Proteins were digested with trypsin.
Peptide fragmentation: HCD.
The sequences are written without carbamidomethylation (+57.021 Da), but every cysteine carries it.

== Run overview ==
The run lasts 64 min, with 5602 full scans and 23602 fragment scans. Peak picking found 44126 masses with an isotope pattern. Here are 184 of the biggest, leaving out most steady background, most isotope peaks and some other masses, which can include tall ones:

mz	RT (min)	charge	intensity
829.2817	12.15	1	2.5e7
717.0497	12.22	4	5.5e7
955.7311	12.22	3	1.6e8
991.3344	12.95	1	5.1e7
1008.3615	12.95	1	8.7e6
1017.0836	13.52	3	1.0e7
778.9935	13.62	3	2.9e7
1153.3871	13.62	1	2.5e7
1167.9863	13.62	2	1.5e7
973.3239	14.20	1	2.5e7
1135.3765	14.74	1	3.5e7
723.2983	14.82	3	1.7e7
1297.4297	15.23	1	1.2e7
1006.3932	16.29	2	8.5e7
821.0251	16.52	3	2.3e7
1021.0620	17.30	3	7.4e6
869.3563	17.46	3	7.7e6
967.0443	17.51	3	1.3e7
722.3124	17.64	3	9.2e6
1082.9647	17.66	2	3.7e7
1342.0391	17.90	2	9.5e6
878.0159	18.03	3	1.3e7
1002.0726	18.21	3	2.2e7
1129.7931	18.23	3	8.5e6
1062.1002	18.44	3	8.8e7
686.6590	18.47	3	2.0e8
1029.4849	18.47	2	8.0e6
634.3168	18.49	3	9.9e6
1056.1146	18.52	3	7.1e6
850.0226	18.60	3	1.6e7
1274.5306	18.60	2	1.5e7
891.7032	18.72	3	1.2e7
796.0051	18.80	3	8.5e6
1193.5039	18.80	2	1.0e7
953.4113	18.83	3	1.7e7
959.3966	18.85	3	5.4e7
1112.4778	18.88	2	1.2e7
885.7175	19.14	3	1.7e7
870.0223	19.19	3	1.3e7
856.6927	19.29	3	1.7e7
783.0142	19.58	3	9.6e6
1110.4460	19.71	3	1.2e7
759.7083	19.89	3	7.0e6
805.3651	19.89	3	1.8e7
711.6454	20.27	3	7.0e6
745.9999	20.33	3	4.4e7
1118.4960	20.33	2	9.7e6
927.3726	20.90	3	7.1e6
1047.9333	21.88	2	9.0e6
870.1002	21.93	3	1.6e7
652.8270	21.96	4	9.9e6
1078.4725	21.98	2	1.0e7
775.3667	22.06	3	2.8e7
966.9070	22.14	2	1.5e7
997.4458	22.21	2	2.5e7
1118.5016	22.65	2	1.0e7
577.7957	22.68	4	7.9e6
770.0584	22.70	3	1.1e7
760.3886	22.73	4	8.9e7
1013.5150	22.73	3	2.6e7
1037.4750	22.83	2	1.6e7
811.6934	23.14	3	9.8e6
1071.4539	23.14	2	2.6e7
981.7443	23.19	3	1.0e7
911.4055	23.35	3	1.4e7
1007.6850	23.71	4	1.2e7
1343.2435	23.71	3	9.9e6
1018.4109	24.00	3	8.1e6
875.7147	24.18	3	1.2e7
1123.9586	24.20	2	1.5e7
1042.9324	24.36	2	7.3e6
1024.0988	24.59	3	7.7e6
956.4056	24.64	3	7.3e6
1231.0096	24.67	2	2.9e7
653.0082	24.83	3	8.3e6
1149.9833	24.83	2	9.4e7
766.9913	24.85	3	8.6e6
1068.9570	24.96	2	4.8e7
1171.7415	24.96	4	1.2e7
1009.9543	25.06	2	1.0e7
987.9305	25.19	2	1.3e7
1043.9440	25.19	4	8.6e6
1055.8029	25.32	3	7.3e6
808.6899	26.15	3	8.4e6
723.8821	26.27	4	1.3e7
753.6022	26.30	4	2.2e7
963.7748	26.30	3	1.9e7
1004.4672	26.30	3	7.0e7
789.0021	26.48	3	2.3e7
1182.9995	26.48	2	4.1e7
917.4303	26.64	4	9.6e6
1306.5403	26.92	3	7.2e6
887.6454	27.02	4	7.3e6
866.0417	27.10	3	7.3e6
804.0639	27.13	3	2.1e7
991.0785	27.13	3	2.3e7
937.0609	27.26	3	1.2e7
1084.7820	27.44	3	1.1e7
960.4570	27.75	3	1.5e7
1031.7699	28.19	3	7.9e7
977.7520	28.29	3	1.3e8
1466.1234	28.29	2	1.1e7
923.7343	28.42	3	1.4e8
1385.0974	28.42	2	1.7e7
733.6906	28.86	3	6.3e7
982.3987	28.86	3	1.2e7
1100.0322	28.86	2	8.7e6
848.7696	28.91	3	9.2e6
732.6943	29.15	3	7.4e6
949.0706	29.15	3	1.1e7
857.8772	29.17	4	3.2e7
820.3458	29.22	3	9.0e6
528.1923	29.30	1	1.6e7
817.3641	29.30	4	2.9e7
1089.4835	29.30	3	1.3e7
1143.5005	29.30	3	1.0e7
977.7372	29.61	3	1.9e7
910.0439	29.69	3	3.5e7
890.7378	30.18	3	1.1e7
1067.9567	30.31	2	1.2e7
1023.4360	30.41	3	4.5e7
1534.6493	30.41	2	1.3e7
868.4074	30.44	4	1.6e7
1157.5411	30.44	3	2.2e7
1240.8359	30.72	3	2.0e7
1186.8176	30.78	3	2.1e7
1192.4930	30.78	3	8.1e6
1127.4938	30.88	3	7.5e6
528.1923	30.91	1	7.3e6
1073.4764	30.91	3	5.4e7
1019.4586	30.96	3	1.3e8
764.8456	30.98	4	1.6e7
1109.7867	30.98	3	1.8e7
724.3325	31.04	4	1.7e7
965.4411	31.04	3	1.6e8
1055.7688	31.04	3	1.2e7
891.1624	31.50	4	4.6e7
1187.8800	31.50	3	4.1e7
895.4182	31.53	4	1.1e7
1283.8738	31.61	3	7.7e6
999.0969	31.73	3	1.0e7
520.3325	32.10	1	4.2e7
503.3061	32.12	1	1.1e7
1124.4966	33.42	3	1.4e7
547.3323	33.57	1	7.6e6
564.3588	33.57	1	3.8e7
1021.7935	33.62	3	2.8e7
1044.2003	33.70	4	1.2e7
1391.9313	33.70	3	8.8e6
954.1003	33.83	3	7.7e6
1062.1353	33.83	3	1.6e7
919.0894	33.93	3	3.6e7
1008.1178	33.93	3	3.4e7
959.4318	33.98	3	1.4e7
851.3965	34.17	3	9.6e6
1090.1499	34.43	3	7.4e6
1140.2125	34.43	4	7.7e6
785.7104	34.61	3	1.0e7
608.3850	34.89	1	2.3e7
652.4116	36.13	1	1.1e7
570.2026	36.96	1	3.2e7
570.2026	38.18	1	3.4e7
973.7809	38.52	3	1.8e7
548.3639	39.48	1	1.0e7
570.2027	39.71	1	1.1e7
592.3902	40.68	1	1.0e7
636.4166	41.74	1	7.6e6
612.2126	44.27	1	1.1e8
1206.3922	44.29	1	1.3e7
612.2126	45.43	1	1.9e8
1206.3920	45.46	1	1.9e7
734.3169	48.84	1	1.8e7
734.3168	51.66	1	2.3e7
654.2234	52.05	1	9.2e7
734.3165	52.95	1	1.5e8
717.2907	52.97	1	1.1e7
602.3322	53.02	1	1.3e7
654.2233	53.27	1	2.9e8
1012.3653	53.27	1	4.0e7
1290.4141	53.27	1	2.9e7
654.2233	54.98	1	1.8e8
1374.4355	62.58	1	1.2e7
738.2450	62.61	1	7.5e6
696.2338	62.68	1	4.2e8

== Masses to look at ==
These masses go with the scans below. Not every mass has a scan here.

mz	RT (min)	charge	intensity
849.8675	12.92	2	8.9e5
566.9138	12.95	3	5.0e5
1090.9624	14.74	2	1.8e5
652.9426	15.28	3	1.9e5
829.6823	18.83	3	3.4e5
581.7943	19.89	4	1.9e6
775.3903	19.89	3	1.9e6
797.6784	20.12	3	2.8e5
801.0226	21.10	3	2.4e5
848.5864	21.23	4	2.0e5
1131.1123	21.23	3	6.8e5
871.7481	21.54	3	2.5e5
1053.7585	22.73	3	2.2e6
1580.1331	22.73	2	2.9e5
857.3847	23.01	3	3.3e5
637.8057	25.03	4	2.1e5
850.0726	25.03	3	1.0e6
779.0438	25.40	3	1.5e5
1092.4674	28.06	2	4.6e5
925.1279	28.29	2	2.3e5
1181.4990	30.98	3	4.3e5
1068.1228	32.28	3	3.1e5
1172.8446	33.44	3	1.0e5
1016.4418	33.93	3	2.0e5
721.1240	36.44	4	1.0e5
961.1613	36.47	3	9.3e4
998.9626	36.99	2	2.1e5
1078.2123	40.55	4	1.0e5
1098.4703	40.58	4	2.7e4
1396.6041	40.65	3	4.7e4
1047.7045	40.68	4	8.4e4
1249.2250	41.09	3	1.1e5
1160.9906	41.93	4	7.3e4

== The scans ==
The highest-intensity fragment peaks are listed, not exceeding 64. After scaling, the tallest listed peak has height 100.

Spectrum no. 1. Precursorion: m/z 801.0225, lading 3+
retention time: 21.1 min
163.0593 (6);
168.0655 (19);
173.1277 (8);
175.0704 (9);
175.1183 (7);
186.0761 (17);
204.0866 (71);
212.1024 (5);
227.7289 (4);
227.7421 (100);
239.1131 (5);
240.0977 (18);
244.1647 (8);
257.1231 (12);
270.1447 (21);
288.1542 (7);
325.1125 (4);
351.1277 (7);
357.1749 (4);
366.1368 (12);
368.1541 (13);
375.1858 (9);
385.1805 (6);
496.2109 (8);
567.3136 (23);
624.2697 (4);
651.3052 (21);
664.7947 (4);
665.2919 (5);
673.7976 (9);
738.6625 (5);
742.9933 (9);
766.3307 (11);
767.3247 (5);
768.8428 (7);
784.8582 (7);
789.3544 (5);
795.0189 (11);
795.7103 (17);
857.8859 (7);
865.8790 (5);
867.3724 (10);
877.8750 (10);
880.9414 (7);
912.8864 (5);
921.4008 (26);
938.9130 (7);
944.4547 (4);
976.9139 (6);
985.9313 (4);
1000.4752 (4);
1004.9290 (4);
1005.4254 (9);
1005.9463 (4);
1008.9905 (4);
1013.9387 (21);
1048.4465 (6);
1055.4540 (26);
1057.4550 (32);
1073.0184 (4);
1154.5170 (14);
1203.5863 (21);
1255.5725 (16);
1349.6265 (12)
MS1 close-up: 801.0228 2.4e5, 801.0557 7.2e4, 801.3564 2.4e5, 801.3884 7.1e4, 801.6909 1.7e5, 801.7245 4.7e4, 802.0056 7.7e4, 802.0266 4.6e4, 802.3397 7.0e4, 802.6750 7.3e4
Proposed sequence: SSLSGQSSMSGHTVSTTDSSTSNR [99%]
Fragment assignments: b2 (175.0704), y1 (175.1183), b3-H2O (270.1447), b3 (288.1542), b4-H2O (357.1749), b4 (375.1858), b13^2 (624.2697), y6 (651.3052), b14-H2O^2 (664.7947), b14-NH3^2 (665.2919), b14^2 (673.7976), y22^3 (742.9933), y7 (766.3307), y15^2 (768.8428), prec-H2O^3 (795.0189), y8 (867.3724), y17^2 (877.8750), y18-NH3^2 (912.8864), y18^2 (921.4008), y19-NH3^2 (976.9139), b21-NH3^2 (1004.9290), y20-NH3^2 (1005.4254), y20^2 (1013.9387), b22-NH3^2 (1048.4465), y10 (1055.4540), y21^2 (1057.4550), y11 (1154.5170), y12 (1255.5725)

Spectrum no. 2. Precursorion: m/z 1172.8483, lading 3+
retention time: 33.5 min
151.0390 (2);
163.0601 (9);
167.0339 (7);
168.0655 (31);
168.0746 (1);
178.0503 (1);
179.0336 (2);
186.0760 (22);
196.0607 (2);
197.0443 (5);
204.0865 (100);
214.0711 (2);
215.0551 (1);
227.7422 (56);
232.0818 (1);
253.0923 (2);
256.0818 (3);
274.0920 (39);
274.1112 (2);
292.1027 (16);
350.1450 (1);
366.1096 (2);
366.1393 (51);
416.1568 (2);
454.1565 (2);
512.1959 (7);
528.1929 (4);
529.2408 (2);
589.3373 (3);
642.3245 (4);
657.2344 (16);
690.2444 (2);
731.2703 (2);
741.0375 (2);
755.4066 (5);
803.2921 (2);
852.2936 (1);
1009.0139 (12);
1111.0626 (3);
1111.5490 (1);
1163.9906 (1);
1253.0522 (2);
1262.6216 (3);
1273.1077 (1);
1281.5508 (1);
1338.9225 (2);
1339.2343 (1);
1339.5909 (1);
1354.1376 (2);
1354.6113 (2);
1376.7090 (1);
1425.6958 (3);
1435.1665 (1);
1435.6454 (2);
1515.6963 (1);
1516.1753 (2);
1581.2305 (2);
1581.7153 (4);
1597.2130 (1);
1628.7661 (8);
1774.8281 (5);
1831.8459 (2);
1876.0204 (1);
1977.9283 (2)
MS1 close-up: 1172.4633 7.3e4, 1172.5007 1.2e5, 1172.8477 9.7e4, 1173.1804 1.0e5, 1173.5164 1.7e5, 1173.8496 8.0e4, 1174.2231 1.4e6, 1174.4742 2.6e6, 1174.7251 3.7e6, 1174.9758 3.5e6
Proposed sequence: not identified

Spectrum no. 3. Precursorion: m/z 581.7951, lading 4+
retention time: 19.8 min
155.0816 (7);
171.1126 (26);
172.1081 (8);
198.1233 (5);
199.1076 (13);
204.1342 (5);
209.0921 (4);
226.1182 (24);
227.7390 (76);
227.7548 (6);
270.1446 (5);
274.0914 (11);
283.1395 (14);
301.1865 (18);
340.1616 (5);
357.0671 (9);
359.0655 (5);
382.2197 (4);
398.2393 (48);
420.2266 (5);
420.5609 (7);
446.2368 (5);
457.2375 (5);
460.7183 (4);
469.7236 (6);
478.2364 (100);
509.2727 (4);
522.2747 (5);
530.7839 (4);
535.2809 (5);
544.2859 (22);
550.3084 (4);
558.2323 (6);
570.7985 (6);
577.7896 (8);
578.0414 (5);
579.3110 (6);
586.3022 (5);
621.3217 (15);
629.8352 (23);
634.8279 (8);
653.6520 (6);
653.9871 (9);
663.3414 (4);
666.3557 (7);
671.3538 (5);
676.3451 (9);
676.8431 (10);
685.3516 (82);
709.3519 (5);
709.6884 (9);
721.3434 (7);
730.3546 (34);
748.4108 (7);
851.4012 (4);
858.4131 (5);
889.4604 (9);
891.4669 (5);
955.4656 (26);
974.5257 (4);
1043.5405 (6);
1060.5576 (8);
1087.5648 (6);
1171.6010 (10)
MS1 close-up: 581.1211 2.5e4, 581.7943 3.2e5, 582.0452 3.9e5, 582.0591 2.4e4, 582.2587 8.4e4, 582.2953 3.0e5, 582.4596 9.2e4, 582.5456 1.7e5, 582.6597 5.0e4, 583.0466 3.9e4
Proposed sequence: TPPQRPAPQGGPGQPQGM[Oxidation]QPPGK [90%]
Fragment assignments: int(GP) (155.0816), a2 (171.1126), int(PQ-CO) (198.1233), b2 (199.1076), y2 (204.1342), int(PQ) (226.1182), int(PQG) (283.1395), y3 (301.1865), int(PQGG) (340.1616), int(PQR) (382.2197), y4 (398.2393), y9-CH4SO^2 (446.2368), y9-NH3^2 (469.7236), y9^2 (478.2364), y5-NH3 (509.2727), b11-H2O^2 (535.2809), b11^2 (544.2859), int(PQRPA) (550.3084), int(PQGM[Oxidation]Q) (558.2323), b13^2 (621.3217), y7-CH4SO (666.3557), b14-H2O^2 (676.3451), b14-NH3^2 (676.8431), b14^2 (685.3516), y21^3 (709.3519), y21^3 isotope (709.6884), y7 (730.3546), b7 (748.4108), y8 (858.4131), y9-CH4SO (891.4669), y9 (955.4656), b11 (1087.5648)

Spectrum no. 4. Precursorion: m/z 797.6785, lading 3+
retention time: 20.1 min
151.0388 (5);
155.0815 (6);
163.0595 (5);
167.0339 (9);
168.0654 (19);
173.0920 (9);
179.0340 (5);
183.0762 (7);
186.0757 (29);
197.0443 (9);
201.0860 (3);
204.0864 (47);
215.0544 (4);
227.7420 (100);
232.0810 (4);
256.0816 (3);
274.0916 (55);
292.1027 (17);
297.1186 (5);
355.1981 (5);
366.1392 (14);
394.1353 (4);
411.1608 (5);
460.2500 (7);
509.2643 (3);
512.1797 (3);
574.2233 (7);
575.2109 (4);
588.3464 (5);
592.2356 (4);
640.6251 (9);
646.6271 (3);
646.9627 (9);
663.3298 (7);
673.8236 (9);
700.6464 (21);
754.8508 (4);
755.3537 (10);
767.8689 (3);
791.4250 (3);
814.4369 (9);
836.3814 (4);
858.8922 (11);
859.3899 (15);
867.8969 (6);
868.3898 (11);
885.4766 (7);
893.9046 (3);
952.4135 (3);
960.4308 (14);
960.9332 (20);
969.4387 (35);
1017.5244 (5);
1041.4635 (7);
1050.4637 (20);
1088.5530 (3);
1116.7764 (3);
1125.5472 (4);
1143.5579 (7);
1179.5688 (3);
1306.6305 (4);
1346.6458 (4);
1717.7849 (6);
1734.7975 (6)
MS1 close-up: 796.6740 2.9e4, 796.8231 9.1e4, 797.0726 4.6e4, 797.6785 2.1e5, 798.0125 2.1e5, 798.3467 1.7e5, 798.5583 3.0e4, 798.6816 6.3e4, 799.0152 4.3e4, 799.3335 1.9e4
Proposed sequence: EANNYEEAPEKPTSR with O-linked sugar of composition HexNAc1Hex1NeuAc1 (+656.228 Da); the site is not settled [90%]
Fragment assignments: ox HexNAc-2H2O (168.0654), a2 (173.0920), b2-H2O (183.0762), ox HexNAc-H2O (186.0757), b2 (201.0860), ox HexNAc (204.0864), ox NeuAc-H2O (274.0916), ox NeuAc (292.1027), b3-H2O (297.1186), int(PEK) (355.1981), ox HexHexNAc (366.1392), b4-H2O (411.1608), y4 (460.2500), b5-H2O (574.2233), b5-NH3 (575.2109), y5 (588.3464), b5 (592.2356), Y1^3 (646.6271), y13^2 (767.8689), y7 (814.4369), Y0^2 (867.8969), y8 (885.4766), Y1^2 (969.4387), y10-H2O (1125.5472), y10 (1143.5579), y11 (1306.6305), Y0 (1734.7975)

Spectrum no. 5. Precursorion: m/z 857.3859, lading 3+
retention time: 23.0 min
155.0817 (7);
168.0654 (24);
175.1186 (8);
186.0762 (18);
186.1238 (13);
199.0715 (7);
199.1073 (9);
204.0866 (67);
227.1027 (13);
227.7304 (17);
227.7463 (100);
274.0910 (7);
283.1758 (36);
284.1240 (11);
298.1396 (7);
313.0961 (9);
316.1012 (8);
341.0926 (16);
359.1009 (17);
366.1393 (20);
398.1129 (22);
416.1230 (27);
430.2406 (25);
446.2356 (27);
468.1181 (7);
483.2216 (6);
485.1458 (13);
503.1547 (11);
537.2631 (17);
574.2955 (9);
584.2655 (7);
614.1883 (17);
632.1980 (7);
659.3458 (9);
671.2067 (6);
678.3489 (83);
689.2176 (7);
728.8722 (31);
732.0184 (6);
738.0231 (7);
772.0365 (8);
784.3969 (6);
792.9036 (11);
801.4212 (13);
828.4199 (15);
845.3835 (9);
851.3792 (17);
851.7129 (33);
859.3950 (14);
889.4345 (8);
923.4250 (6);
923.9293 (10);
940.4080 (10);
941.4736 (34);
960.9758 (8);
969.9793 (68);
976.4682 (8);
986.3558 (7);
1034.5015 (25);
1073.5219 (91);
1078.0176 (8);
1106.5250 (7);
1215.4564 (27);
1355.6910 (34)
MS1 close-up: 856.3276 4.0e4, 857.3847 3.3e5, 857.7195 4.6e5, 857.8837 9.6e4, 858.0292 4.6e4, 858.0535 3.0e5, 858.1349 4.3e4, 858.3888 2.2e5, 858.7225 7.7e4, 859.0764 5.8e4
Proposed sequence: CN[Ammonia-loss]TGSEGPEAQTPGKPSTETQPGTR [75%]; or something unlisted [25%]
Fragment assignments: int(GP) (155.0817), y1 (175.1186), int(GK) (186.1238), int(N[Ammonia-loss]T) (199.0715), int(TP) (199.1073), int(PE) (227.1027), int(PGK) (283.1758), int(EGP) (284.1240), int(PEA) (298.1396), b3-H2O (341.0926), b3 (359.1009), b4-H2O (398.1129), b4 (416.1230), y4 (430.2406), b5-H2O (485.1458), b5 (503.1547), y10^2 (537.2631), b6-H2O (614.1883), b6 (632.1980), y6 (659.3458), b7-H2O (671.2067), y13^2 (678.3489), b7 (689.2176), y14^2 (728.8722), y22^3 (738.0231), y15^2 (792.9036), y16^2 (828.4199), prec-H2O^3 (851.3792), prec-NH3^3 (851.7129), y8 (889.4345), y18^2 (941.4736), y19-H2O^2 (960.9758), y19^2 (969.9793), y9 (976.4682), b10 (986.3558), y20^2 (1034.5015), y10 (1073.5219), y21^2 (1078.0176), y22^2 (1106.5250), b12 (1215.4564), y13 (1355.6910)

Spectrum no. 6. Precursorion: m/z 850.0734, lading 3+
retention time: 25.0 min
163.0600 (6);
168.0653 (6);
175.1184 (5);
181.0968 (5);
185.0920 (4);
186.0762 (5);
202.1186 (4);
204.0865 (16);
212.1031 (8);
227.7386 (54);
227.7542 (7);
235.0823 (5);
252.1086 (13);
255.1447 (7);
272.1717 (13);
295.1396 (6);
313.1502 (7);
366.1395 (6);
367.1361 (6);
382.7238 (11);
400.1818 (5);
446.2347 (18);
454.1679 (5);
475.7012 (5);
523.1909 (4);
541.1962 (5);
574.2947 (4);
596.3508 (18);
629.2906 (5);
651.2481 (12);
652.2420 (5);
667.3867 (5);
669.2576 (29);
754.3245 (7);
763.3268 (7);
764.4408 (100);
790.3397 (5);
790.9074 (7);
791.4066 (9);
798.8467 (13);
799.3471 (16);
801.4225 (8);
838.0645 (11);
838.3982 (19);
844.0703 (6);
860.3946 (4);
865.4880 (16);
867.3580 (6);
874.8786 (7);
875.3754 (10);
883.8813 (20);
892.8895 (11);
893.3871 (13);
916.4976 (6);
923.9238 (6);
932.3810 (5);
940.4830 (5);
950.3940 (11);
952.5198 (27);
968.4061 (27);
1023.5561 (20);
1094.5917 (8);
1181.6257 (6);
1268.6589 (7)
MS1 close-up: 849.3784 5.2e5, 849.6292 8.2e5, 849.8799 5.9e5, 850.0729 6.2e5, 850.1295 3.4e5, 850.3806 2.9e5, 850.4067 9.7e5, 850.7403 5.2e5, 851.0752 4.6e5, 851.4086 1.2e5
Proposed sequence: NHDSSQPTTPSQSSAASTPAPNLPR [99%]
Fragment assignments: y1 (175.1184), int(PS) (185.0920), int(PN) (212.1031), b2-NH3 (235.0823), b2 (252.1086), y2-NH3 (255.1447), y2 (272.1717), int(SQP-H2O) (295.1396), int(SQP) (313.1502), b3 (367.1361), y7^2 (382.7238), int(SSQP) (400.1818), b4 (454.1679), b9-H2O^2 (475.7012), b5-H2O (523.1909), b5 (541.1962), y5 (596.3508), b6-H2O (651.2481), y6 (667.3867), b6 (669.2576), b15-H2O^2 (754.3245), b15^2 (763.3268), y7 (764.4408), b16-NH3^2 (790.3397), y16^2 (790.9074), y16^2 isotope (791.4066), b16^2 (798.8467), b16^2 isotope (799.3471), prec-H2O^3 (844.0703), y8 (865.4880), b8 (867.3580), b18-H2O^2 (883.8813), b18^2 (892.8895), b18^2 isotope (893.3871), y19^2 (940.4830), b9-H2O (950.3940), y9 (952.5198), b9 (968.4061), y10 (1023.5561), y11 (1094.5917), y12 (1181.6257), y13 (1268.6589)

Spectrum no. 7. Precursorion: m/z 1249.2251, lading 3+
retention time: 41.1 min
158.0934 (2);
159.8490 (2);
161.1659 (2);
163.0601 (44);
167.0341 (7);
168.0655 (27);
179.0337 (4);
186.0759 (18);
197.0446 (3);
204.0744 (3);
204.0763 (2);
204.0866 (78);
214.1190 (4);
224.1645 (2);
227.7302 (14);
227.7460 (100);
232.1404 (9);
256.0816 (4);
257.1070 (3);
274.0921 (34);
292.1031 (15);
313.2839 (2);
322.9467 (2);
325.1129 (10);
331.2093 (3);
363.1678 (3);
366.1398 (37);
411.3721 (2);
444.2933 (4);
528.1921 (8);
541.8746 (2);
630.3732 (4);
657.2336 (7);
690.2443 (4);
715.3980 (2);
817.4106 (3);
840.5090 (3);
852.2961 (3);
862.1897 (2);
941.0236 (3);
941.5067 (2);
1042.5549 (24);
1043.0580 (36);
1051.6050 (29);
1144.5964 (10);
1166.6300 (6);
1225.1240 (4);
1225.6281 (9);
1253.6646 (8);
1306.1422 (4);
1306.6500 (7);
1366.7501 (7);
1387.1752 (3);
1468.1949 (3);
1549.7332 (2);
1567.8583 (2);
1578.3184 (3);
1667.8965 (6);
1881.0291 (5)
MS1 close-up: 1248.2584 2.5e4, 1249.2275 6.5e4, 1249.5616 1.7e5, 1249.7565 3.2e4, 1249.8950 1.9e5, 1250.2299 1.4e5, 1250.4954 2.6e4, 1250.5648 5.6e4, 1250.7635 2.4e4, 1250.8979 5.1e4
Proposed sequence: NVTTVLSDPNPIWLVGR carrying about 1865 Da of N-glycan of unsettled composition [90%]
Fragment assignments: y1-NH3 (158.0934), ox HexNAc-2H2O (168.0655), ox HexNAc-H2O (186.0759), ox HexNAc (204.0866), b2 (214.1190), y2 (232.1404), y3 (331.2093), ox HexHexNAc (366.1398), y4 (444.2933), ox Hex2HexNAc (528.1921), y5 (630.3732), b7 (715.3980), y7 (840.5090), Y0^2 (941.0236), Y1^2 (1042.5549), Y1^2 isotope (1043.0580), y9 (1051.6050), y10 (1166.6300), Y3^2 (1225.1240), Y3^2 isotope (1225.6281), y11 (1253.6646), Y4^2 (1306.1422), Y4^2 isotope (1306.6500), y12 (1366.7501), Y5^2 (1387.1752), Y0 (1881.0291)

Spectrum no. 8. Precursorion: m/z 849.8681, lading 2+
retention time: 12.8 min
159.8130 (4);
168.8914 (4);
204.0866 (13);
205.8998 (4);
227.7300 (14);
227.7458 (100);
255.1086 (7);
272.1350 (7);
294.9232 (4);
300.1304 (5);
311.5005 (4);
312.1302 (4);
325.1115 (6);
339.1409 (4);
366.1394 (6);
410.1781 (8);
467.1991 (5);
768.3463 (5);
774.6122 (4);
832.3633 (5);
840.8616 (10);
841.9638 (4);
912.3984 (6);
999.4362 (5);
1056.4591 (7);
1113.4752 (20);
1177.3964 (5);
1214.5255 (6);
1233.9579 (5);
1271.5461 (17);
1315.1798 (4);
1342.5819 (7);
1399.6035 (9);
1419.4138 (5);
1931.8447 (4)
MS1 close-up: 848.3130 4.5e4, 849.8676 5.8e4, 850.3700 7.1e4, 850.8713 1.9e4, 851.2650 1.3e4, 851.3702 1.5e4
Proposed sequence: GGGGAGAGTGGSGSSSGSSTSR [90%]
Fragment assignments: a5 (272.1350), b5 (300.1304), b6-H2O (339.1409), b7-H2O (410.1781), b8-H2O (467.1991), y8 (768.3463), prec-H2O^2 (840.8616), y10 (912.3984), y11 (999.4362), y12 (1056.4591), y13 (1113.4752), y14 (1214.5255), y15 (1271.5461), y16 (1342.5819), y17 (1399.6035)

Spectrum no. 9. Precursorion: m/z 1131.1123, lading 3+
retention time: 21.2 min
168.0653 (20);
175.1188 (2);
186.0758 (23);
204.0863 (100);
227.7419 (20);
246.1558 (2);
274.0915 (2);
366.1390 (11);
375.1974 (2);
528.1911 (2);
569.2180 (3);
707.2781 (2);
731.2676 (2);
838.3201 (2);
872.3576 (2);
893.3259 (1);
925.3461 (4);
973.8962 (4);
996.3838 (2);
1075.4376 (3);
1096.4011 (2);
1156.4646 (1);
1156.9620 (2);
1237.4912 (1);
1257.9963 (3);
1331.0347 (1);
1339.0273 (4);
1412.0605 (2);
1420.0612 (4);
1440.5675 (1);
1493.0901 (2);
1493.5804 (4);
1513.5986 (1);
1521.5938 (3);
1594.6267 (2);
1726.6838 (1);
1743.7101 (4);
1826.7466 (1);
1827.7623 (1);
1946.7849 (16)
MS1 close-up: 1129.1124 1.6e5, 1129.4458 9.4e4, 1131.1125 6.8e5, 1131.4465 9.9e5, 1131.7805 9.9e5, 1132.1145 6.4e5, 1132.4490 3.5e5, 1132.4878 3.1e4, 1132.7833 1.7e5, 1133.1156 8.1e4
Proposed sequence: LTSCATNASMCGDEAR, glycosylated (about 1648 Da of glycan, composition uncertain) [90%]
Fragment assignments: ox HexNAc-2H2O (168.0653), y1 (175.1188), ox HexNAc-H2O (186.0758), ox HexNAc (204.0863), y2 (246.1558), ox HexHexNAc (366.1390), y3 (375.1974), ox Hex2HexNAc (528.1911), y6 (707.2781), y7 (838.3201), Y0^2 (872.3576), y8 (925.3461), Y1^2 (973.8962), y9 (996.3838), Y2^2 (1075.4376), Y3^2 (1156.4646), Y3^2 isotope (1156.9620), Y4^2 (1237.4912), Y0 (1743.7101), Y1 (1946.7849)

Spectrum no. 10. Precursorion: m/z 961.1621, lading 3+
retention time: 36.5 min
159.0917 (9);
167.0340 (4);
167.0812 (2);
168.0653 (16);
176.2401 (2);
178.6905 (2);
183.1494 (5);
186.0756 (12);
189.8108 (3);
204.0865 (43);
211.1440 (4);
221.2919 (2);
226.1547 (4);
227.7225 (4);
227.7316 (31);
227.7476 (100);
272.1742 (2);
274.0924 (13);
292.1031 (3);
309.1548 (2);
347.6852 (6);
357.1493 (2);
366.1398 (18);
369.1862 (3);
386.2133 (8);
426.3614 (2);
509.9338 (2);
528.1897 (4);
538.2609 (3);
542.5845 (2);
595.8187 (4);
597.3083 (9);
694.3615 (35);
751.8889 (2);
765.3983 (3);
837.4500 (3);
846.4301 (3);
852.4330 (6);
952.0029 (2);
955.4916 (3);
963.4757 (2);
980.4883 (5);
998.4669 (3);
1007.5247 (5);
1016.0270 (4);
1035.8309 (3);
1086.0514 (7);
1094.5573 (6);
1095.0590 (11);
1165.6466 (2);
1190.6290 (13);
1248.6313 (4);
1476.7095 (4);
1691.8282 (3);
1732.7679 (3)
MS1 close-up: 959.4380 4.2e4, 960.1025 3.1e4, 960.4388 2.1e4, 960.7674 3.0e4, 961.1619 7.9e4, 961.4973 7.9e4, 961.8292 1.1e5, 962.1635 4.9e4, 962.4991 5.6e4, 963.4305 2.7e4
Proposed sequence: ANGNPKPTVQWLVNGDPLQSAPPNPNR [90%]
Fragment assignments: imm. W (159.0917), int(PPN) (309.1548), y6^2 (347.6852), b4 (357.1493), y3-NH3 (369.1862), y3 (386.2133), y11^2 (595.8187), y5 (597.3083), y6 (694.3615), b14-NH3^2 (751.8889), y7 (765.3983), b16^2 (846.4301), y8 (852.4330), prec-NH3^3 (955.4916), y9 (980.4883), b10 (1007.5247), b21-NH3^2 (1086.0514), b21^2 (1094.5573), b21^2 isotope (1095.0590), y11 (1190.6290), b24^2 (1248.6313), y14 (1476.7095), b16 (1691.8282)

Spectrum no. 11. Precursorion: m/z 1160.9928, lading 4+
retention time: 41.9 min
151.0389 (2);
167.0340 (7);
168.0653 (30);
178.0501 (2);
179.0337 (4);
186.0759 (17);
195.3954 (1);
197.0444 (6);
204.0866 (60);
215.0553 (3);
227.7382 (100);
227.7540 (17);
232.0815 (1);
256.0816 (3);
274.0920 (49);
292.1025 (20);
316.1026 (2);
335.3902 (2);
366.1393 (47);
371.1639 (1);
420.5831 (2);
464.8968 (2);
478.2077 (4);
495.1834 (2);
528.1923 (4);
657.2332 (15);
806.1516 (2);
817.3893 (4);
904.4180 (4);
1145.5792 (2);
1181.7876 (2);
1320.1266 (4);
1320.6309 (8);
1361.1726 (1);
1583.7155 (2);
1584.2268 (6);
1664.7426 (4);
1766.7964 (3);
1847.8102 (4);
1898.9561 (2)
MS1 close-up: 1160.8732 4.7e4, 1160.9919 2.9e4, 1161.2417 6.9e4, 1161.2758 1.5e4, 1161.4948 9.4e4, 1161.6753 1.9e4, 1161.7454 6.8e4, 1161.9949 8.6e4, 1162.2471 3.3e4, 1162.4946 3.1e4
Proposed sequence: none found

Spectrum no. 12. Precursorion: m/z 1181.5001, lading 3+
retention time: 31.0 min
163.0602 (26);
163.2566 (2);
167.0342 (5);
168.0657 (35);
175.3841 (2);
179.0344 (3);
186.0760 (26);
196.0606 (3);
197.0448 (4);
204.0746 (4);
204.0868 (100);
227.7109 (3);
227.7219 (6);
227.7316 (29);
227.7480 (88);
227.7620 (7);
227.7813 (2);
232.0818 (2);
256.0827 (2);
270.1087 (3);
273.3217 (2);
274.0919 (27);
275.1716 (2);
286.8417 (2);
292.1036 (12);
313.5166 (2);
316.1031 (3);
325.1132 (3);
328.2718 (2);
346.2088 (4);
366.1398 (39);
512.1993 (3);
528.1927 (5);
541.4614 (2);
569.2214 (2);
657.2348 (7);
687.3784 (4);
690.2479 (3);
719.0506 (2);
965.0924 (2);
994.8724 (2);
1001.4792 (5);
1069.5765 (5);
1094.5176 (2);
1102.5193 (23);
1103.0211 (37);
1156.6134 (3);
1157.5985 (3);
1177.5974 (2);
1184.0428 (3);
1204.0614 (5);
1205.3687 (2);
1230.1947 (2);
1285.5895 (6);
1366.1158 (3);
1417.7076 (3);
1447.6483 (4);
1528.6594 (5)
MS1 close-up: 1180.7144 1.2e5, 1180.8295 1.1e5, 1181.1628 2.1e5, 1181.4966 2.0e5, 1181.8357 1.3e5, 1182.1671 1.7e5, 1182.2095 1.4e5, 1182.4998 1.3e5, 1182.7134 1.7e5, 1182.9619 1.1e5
Proposed sequence: GPDLSNCTSPWVNQVAQK carrying about 1541 Da of N-glycan of unsettled composition, taking the precursor as the M+1 isotope peak [90%]
Fragment assignments: ox HexNAc-2H2O (168.0657), ox HexNAc-H2O (186.0760), ox HexNAc (204.0868), b3 (270.1087), y2 (275.1716), y3 (346.2088), ox HexHexNAc (366.1398), ox Hex2HexNAc (528.1927), y6 (687.3784), Y5^3 (965.0924), y9 (1069.5765), Y1^2 (1102.5193), Y1^2 isotope (1103.0211), y10 (1156.6134), Y2^2 (1204.0614), Y4^2 (1366.1158)

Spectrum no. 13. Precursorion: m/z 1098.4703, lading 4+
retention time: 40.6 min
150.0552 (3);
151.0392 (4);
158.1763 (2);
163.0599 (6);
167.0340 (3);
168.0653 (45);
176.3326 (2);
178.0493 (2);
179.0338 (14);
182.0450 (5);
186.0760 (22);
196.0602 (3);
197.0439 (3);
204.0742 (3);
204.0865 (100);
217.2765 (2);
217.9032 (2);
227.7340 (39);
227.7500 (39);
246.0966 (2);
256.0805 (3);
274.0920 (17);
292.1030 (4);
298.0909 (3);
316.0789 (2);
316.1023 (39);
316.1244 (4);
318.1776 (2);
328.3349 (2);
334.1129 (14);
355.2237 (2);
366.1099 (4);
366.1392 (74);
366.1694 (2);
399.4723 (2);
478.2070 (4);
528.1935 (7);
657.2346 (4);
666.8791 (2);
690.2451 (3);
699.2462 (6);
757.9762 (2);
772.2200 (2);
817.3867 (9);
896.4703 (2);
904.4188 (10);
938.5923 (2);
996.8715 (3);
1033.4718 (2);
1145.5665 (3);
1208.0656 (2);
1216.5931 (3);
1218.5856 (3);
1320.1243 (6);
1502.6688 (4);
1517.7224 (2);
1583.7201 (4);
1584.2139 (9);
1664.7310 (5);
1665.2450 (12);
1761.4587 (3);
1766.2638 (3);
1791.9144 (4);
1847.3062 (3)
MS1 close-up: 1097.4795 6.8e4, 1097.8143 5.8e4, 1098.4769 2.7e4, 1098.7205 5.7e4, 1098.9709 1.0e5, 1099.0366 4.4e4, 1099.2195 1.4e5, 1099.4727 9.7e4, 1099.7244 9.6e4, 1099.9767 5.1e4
Proposed sequence: SLGEVN[Glycan:HexNAc5Hex4NeuAc1]FTATAEALQSPELCGNK [90%]
Fragment assignments: ox HexNAc-2H2O (168.0653), ox HexNAc-H2O (186.0760), ox HexNAc (204.0865), ox NeuAc-H2O (274.0920), ox NeuAc (292.1030), y3 (318.1776), ox HexHexNAc (366.1392), y4 (478.2070), ox Hex2HexNAc (528.1935), ox HexHexNAcNeuAc (657.2346), y7 (817.3867), y8 (904.4188), y10 (1145.5665), y11 (1216.5931), Y0^2 (1218.5856), Y1^2 (1320.1243), y14 (1517.7224), Y4^2 (1583.7201), Y4^2 isotope (1584.2139), Y5^2 (1664.7310), Y5^2 isotope (1665.2450)

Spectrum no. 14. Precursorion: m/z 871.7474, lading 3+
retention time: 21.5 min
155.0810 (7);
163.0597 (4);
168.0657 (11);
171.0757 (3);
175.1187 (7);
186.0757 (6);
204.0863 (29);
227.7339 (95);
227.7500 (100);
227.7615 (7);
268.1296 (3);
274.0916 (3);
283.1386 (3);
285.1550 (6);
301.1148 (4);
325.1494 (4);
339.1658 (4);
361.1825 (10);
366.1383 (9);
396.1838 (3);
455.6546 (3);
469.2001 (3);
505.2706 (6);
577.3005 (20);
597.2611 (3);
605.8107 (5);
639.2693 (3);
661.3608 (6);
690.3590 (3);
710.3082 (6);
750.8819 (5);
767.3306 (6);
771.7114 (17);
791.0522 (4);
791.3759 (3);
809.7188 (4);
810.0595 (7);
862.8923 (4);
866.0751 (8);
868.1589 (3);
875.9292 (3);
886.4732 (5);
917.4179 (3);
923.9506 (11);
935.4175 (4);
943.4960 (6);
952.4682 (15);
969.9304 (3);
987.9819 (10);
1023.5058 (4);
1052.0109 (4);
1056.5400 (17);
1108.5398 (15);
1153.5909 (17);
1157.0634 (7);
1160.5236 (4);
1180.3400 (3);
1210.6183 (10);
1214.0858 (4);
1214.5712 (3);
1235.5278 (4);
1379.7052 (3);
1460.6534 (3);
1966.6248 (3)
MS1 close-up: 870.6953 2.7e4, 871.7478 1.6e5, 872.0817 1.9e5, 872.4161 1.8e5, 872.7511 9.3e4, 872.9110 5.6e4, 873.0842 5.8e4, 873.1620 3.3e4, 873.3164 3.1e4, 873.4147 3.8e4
Proposed sequence: unidentified

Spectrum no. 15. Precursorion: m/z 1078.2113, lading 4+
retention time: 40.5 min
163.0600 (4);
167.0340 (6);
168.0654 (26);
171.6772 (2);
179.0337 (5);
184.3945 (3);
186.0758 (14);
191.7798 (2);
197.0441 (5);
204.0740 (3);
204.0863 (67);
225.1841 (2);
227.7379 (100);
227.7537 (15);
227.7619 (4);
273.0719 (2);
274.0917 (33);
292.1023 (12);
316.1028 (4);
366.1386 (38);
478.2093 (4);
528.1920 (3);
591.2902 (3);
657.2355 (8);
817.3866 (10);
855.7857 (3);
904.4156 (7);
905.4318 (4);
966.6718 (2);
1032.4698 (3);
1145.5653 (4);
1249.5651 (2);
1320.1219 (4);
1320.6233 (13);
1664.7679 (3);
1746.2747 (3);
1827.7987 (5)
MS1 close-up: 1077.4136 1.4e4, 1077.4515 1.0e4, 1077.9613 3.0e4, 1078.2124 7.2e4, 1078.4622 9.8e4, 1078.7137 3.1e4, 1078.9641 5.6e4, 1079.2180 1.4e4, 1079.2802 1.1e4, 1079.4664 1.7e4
Proposed sequence: SLGEVN[Glycan:HexNAc3Hex6NeuAc1]FTATAEALQSPELCGNK at M+1 [90%]
Fragment assignments: ox HexNAc-2H2O (168.0654), ox HexNAc-H2O (186.0758), ox HexNAc (204.0863), ox NeuAc-H2O (274.0917), ox NeuAc (292.1023), ox HexHexNAc (366.1386), y4 (478.2093), ox Hex2HexNAc (528.1920), y5 (591.2902), ox HexHexNAcNeuAc (657.2355), y7 (817.3866), y8 (904.4156), y9 (1032.4698), y10 (1145.5653), Y1^2 (1320.1219), Y1^2 isotope (1320.6233), Y5^2 (1664.7679)

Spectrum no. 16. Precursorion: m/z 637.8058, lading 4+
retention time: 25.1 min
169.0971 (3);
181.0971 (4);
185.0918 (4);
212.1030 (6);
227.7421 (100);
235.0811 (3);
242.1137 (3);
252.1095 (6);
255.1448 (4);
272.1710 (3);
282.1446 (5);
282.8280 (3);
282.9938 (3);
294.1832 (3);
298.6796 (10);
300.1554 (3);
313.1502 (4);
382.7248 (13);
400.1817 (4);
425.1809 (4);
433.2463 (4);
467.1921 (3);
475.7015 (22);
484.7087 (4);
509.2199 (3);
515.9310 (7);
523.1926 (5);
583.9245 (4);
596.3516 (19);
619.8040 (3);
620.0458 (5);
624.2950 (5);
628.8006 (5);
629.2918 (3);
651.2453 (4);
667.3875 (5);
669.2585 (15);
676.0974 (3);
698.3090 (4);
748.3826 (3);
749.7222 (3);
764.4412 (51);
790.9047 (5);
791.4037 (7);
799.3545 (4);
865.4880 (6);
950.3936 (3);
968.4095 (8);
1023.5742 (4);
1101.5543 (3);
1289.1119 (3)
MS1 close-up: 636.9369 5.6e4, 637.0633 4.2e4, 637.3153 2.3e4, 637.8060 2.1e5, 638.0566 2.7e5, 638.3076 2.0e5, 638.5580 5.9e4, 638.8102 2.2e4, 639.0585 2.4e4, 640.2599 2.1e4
Same neutral mass as scan 6, at another charge and at about the same time. The peaks in common include scan 6's b9, y2, y5, y6, y7, y7^2, y8 and y16^2.
Proposed sequence: NHDSSQPTTPSQSSAASTPAPNLPR [90%]
Fragment assignments: int(PA) (169.0971), int(PS) (185.0918), int(PN) (212.1030), b2-NH3 (235.0811), b2 (252.1095), y2-NH3 (255.1448), y2 (272.1710), int(PTT-H2O) (282.1446), y5^2 (298.6796), int(PTT) (300.1554), int(SQP) (313.1502), y7^2 (382.7248), int(SSQP) (400.1817), b8-H2O^2 (425.1809), y8^2 (433.2463), b9-H2O^2 (475.7015), b9^2 (484.7087), b5-H2O (523.1926), y5 (596.3516), b6-H2O (651.2453), y6 (667.3875), b6 (669.2585), y7 (764.4412), y16^2 (790.9047), y16^2 isotope (791.4037), y8 (865.4880), b9-H2O (950.3936), b9 (968.4095)

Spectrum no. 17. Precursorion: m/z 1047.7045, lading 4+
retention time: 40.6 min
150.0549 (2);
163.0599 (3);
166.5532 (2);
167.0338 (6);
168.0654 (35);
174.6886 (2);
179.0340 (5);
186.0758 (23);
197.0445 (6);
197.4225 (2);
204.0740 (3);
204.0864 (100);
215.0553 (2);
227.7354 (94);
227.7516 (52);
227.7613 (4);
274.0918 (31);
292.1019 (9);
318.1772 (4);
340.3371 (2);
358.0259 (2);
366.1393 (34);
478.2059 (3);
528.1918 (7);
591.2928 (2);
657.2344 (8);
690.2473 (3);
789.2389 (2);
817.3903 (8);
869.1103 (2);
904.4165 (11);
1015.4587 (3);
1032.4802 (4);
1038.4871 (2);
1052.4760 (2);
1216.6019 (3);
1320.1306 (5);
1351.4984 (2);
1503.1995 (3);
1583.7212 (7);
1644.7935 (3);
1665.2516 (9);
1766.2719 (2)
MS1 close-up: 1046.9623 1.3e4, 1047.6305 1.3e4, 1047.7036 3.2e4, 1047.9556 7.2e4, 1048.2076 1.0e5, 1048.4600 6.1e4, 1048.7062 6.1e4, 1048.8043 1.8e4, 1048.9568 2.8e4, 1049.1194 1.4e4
Proposed sequence: SLGEVN[Glycan:HexNAc4Hex4NeuAc1]FTATAEALQSPELCGNK [90%]
Fragment assignments: ox HexNAc-2H2O (168.0654), ox HexNAc-H2O (186.0758), ox HexNAc (204.0864), ox NeuAc-H2O (274.0918), ox NeuAc (292.1019), y3 (318.1772), ox HexHexNAc (366.1393), y4 (478.2059), ox Hex2HexNAc (528.1918), y5 (591.2928), ox HexHexNAcNeuAc (657.2344), y7 (817.3903), y8 (904.4165), y9-NH3 (1015.4587), y9 (1032.4802), y11 (1216.6019), Y1^2 (1320.1306), Y4^2 (1583.7212)

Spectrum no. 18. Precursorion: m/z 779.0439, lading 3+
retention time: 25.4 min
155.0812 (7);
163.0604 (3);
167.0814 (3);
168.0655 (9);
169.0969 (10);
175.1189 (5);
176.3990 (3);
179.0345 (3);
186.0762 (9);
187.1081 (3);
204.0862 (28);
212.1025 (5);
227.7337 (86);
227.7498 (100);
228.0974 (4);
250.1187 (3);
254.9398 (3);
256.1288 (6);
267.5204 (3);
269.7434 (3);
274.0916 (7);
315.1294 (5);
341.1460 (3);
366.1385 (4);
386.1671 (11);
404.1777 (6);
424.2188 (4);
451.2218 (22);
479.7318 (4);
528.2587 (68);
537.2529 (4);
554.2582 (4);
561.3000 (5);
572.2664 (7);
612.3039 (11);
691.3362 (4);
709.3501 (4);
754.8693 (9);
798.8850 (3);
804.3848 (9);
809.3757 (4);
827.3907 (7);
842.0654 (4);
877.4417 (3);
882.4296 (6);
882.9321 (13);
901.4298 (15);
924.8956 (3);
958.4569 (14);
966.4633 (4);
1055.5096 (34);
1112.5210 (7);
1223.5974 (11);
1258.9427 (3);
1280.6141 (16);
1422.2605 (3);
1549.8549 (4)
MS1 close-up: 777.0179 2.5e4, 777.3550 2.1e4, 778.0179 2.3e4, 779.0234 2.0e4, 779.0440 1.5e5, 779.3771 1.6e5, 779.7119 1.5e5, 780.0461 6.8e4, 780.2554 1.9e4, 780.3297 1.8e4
Proposed sequence: SSGTAPAPASPSTPAPGPGGEAESVR [90%]
Fragment assignments: int(PG) (155.0812), int(AP) (169.0969), y1 (175.1189), int(SV) (187.1081), int(GPG) (212.1025), int(PAS) (256.1288), b4-H2O (315.1294), int(PGGE) (341.1460), b5-H2O (386.1671), b5 (404.1777), int(PAPAS) (424.2188), y9^2 (451.2218), y10^2 (479.7318), y11^2 (528.2587), b7-H2O (554.2582), y5 (561.3000), b7 (572.2664), y13^2 (612.3039), y16^2 (754.8693), y8 (804.3848), b10-H2O (809.3757), b10 (827.3907), y19^2 (882.4296), y9 (901.4298), y10 (958.4569), y11 (1055.5096), b13 (1112.5210), y13 (1223.5974), b15 (1280.6141)

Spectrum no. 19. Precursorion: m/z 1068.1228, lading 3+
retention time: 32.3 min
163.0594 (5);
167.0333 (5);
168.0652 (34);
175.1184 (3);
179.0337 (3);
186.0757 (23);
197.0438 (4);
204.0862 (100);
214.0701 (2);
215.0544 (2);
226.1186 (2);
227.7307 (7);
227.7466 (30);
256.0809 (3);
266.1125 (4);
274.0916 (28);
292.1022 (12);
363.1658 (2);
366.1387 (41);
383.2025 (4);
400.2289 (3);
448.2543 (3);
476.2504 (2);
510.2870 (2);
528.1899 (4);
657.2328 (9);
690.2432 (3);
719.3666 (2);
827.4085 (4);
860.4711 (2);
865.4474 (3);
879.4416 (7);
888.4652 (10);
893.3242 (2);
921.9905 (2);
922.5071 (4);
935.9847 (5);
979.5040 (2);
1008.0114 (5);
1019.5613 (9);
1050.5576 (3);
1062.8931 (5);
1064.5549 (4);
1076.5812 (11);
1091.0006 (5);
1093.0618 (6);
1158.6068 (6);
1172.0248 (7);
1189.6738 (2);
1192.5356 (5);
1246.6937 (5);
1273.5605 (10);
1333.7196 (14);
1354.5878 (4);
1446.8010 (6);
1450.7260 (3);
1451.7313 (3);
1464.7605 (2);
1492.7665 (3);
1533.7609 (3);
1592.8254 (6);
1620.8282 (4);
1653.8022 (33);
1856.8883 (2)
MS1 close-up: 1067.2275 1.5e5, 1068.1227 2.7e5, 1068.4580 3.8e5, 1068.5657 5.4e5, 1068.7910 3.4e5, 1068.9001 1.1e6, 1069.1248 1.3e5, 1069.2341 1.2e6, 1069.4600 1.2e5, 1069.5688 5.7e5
Proposed sequence: unknown

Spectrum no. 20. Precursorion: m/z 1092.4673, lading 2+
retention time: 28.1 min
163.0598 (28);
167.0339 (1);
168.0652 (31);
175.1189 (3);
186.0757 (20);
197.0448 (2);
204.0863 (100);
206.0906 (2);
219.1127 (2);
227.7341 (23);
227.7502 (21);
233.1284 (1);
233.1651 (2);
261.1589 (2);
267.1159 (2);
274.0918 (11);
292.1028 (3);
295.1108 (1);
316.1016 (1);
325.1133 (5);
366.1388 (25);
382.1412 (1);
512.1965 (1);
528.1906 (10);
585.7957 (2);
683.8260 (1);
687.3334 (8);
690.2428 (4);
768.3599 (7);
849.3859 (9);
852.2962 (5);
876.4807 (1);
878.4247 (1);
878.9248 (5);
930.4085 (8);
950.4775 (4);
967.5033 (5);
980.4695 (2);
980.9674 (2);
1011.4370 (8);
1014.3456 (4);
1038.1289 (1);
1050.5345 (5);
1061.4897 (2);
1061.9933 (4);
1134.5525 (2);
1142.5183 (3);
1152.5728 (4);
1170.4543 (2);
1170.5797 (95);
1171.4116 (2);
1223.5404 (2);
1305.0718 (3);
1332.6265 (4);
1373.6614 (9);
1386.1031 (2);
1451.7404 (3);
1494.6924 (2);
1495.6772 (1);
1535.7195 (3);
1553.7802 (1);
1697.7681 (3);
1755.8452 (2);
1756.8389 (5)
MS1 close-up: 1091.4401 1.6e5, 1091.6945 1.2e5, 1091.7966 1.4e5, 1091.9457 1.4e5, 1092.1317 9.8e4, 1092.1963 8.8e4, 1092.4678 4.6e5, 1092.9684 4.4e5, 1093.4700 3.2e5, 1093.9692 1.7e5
Proposed sequence: YMSLALNR, glycosylated (about 1216 Da of glycan, composition uncertain) [90%]
Fragment assignments: ox HexNAc-2H2O (168.0652), y1 (175.1189), ox HexNAc-H2O (186.0757), ox HexNAc (204.0863), a2 (267.1159), b2 (295.1108), ox HexHexNAc (366.1388), b3 (382.1412), ox Hex2HexNAc (528.1906), Y1^2 (585.7957), Y2^2 (687.3334), Y3^2 (768.3599), Y4^2 (849.3859), Y5^2 (930.4085), Y0 (967.5033), Y1 (1170.5797), Y2 (1373.6614), Y3 (1535.7195), Y4 (1697.7681)

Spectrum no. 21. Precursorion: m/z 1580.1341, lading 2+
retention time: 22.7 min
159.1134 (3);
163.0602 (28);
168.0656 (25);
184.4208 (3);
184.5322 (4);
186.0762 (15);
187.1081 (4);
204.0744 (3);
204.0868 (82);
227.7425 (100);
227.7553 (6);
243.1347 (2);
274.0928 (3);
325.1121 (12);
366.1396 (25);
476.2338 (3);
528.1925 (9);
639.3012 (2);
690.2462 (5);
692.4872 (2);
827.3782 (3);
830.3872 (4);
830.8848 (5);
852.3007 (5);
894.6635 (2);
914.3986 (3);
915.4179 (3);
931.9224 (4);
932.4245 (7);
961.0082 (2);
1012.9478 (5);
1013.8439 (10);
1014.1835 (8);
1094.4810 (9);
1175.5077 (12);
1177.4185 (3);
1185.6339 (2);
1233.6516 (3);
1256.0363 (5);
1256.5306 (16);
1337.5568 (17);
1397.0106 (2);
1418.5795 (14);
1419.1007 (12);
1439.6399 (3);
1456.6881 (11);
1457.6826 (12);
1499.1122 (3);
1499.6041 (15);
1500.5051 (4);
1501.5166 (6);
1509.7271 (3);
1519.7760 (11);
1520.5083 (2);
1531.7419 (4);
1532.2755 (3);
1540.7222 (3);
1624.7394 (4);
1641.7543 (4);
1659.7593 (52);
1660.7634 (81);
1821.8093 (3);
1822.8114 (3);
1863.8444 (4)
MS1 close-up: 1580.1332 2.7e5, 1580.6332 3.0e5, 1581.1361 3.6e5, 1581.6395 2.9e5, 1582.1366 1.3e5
Proposed sequence: SVLEN[Glycan:HexNAc2Hex8]STSYEEAK [90%]
Fragment assignments: a2 (159.1134), ox HexNAc-2H2O (168.0656), ox HexNAc-H2O (186.0762), b2 (187.1081), ox HexNAc (204.0868), ox HexHexNAc (366.1396), y4 (476.2338), ox Hex2HexNAc (528.1925), y5 (639.3012), y7 (827.3782), Y1^2 (830.3872), Y1^2 isotope (830.8848), y8 (914.3986), Y2^2 (931.9224), Y2^2 isotope (932.4245), Y3^2 (1012.9478), Y0 (1456.6881), Y0 isotope (1457.6826), Y1 (1659.7593), Y1 isotope (1660.7634)

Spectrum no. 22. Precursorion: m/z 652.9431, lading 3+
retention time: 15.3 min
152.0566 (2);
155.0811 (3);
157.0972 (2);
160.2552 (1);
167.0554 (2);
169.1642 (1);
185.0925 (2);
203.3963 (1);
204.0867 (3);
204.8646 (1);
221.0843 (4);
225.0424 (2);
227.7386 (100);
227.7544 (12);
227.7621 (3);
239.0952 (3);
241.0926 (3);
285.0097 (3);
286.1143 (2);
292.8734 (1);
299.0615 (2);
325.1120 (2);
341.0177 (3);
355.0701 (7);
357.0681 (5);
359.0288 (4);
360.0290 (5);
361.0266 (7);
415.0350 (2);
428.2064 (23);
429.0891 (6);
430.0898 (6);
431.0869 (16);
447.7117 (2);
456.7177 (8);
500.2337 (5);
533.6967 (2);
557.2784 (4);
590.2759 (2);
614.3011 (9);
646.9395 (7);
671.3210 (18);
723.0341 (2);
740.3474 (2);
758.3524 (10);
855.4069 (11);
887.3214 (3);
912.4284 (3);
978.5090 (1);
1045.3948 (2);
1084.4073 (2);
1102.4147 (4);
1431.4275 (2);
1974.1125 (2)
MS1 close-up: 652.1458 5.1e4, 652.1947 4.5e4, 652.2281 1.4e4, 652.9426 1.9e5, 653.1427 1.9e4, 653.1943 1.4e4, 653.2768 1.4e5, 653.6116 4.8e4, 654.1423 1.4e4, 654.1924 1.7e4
Proposed sequence: GGGGGGNN[Deamidated]GGSGGASGPSGGGGGGGPR [75%]; or GGGGGGN[Deamidated]NGGSGGASGPSGGGGGGGPR [15%]
Fragment assignments (top candidate): b5 (286.1143), y11^2 (428.2064), y12-H2O^2 (447.7117), y12^2 (456.7177), y13^2 (500.2337), y7 (557.2784), y8 (614.3011), prec-H2O^3 (646.9395), y9 (671.3210), y10-H2O (740.3474), y10 (758.3524), y11 (855.4069), b13 (887.3214), y12 (912.4284), b15 (1045.3948), b16-H2O (1084.4073), b16 (1102.4147)

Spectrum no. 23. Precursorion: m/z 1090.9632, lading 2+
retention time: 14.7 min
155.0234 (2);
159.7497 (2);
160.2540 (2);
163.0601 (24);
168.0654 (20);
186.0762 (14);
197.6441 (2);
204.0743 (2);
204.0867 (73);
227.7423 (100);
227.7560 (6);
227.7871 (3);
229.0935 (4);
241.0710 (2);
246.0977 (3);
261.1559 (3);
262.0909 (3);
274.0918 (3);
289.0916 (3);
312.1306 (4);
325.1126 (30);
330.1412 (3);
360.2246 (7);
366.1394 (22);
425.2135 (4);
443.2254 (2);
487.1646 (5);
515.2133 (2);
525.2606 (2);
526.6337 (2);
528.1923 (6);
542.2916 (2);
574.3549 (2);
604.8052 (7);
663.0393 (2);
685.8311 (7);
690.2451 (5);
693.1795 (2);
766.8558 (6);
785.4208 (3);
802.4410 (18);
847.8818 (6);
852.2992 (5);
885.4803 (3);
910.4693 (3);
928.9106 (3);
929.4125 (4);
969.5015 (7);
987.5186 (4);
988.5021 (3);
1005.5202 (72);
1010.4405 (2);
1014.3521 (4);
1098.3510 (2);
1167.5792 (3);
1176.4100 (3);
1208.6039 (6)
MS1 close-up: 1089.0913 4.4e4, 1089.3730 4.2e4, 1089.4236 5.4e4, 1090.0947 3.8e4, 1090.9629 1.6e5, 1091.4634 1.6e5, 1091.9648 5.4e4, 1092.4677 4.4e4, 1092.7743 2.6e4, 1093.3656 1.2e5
Proposed sequence: N[Glycan:HexNAc2Hex6]NTIVNK [90%]
Fragment assignments: ox HexNAc-2H2O (168.0654), ox HexNAc-H2O (186.0762), ox HexNAc (204.0867), b2 (229.0935), y2 (261.1559), b3-H2O (312.1306), b3 (330.1412), y3 (360.2246), ox HexHexNAc (366.1394), b4-H2O (425.2135), b4 (443.2254), ox Hex2HexNAc (528.1923), b5 (542.2916), y5 (574.3549), Y2^2 (604.8052), Y3^2 (685.8311), Y4^2 (766.8558), Y0 (802.4410), Y5^2 (847.8818), Y1 (1005.5202), Y2 (1208.6039)

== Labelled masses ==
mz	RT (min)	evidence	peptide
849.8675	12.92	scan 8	GGGGAGAGTGGSGSSSGSSTSR
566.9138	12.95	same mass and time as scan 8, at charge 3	GGGGAGAGTGGSGSSSGSSTSR
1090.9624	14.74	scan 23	N[Glycan:HexNAc2Hex6]NTIVNK
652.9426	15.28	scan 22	GGGGGGNN[Deamidated]GGSGGASGPSGGGGGGGPR (site uncertain)
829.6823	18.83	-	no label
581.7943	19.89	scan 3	TPPQRPAPQGGPGQPQGM[Oxidation]QPPGK
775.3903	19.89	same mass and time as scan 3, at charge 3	TPPQRPAPQGGPGQPQGM[Oxidation]QPPGK
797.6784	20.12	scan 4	EANNYEEAPEKPTSR with O-linked sugar of composition HexNAc1Hex1NeuAc1 (+656.228 Da) (unlocalised)
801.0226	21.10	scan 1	SSLSGQSSMSGHTVSTTDSSTSNR
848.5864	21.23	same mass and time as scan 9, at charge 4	LTSCATNASMCGDEAR, glycosylated (about 1648 Da of glycan, composition uncertain)
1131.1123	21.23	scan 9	LTSCATNASMCGDEAR carrying about 1648 Da of N-glycan of unsettled composition
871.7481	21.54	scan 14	no label
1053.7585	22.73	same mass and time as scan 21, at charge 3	SVLEN[Glycan:HexNAc2Hex8]STSYEEAK
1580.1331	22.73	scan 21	SVLEN[Glycan:HexNAc2Hex8]STSYEEAK
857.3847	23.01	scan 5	CN[Ammonia-loss]TGSEGPEAQTPGKPSTETQPGTR (uncertain)
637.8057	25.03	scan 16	NHDSSQPTTPSQSSAASTPAPNLPR
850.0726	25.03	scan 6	NHDSSQPTTPSQSSAASTPAPNLPR
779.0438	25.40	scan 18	SSGTAPAPASPSTPAPGPGGEAESVR
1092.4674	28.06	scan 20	YMSLALNR with an N-glycan of about 1216 Da, composition not settled
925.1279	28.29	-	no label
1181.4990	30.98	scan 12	GPDLSNCTSPWVNQVAQK, glycosylated (about 1541 Da of glycan, composition uncertain), taking the precursor as the M+1 isotope peak
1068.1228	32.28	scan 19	no label
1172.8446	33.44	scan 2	no label
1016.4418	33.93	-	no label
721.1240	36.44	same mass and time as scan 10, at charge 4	ANGNPKPTVQWLVNGDPLQSAPPNPNR
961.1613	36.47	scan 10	ANGNPKPTVQWLVNGDPLQSAPPNPNR
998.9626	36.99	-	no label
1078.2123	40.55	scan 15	SLGEVN[Glycan:HexNAc3Hex6NeuAc1]FTATAEALQSPELCGNK at M+1
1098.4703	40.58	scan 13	SLGEVN[Glycan:HexNAc5Hex4NeuAc1]FTATAEALQSPELCGNK
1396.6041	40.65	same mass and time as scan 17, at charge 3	SLGEVN[Glycan:HexNAc4Hex4NeuAc1]FTATAEALQSPELCGNK
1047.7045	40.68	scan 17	SLGEVN[Glycan:HexNAc4Hex4NeuAc1]FTATAEALQSPELCGNK
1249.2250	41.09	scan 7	NVTTVLSDPNPIWLVGR plus an N-glycan near 1865 Da; its composition is open
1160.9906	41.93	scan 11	no label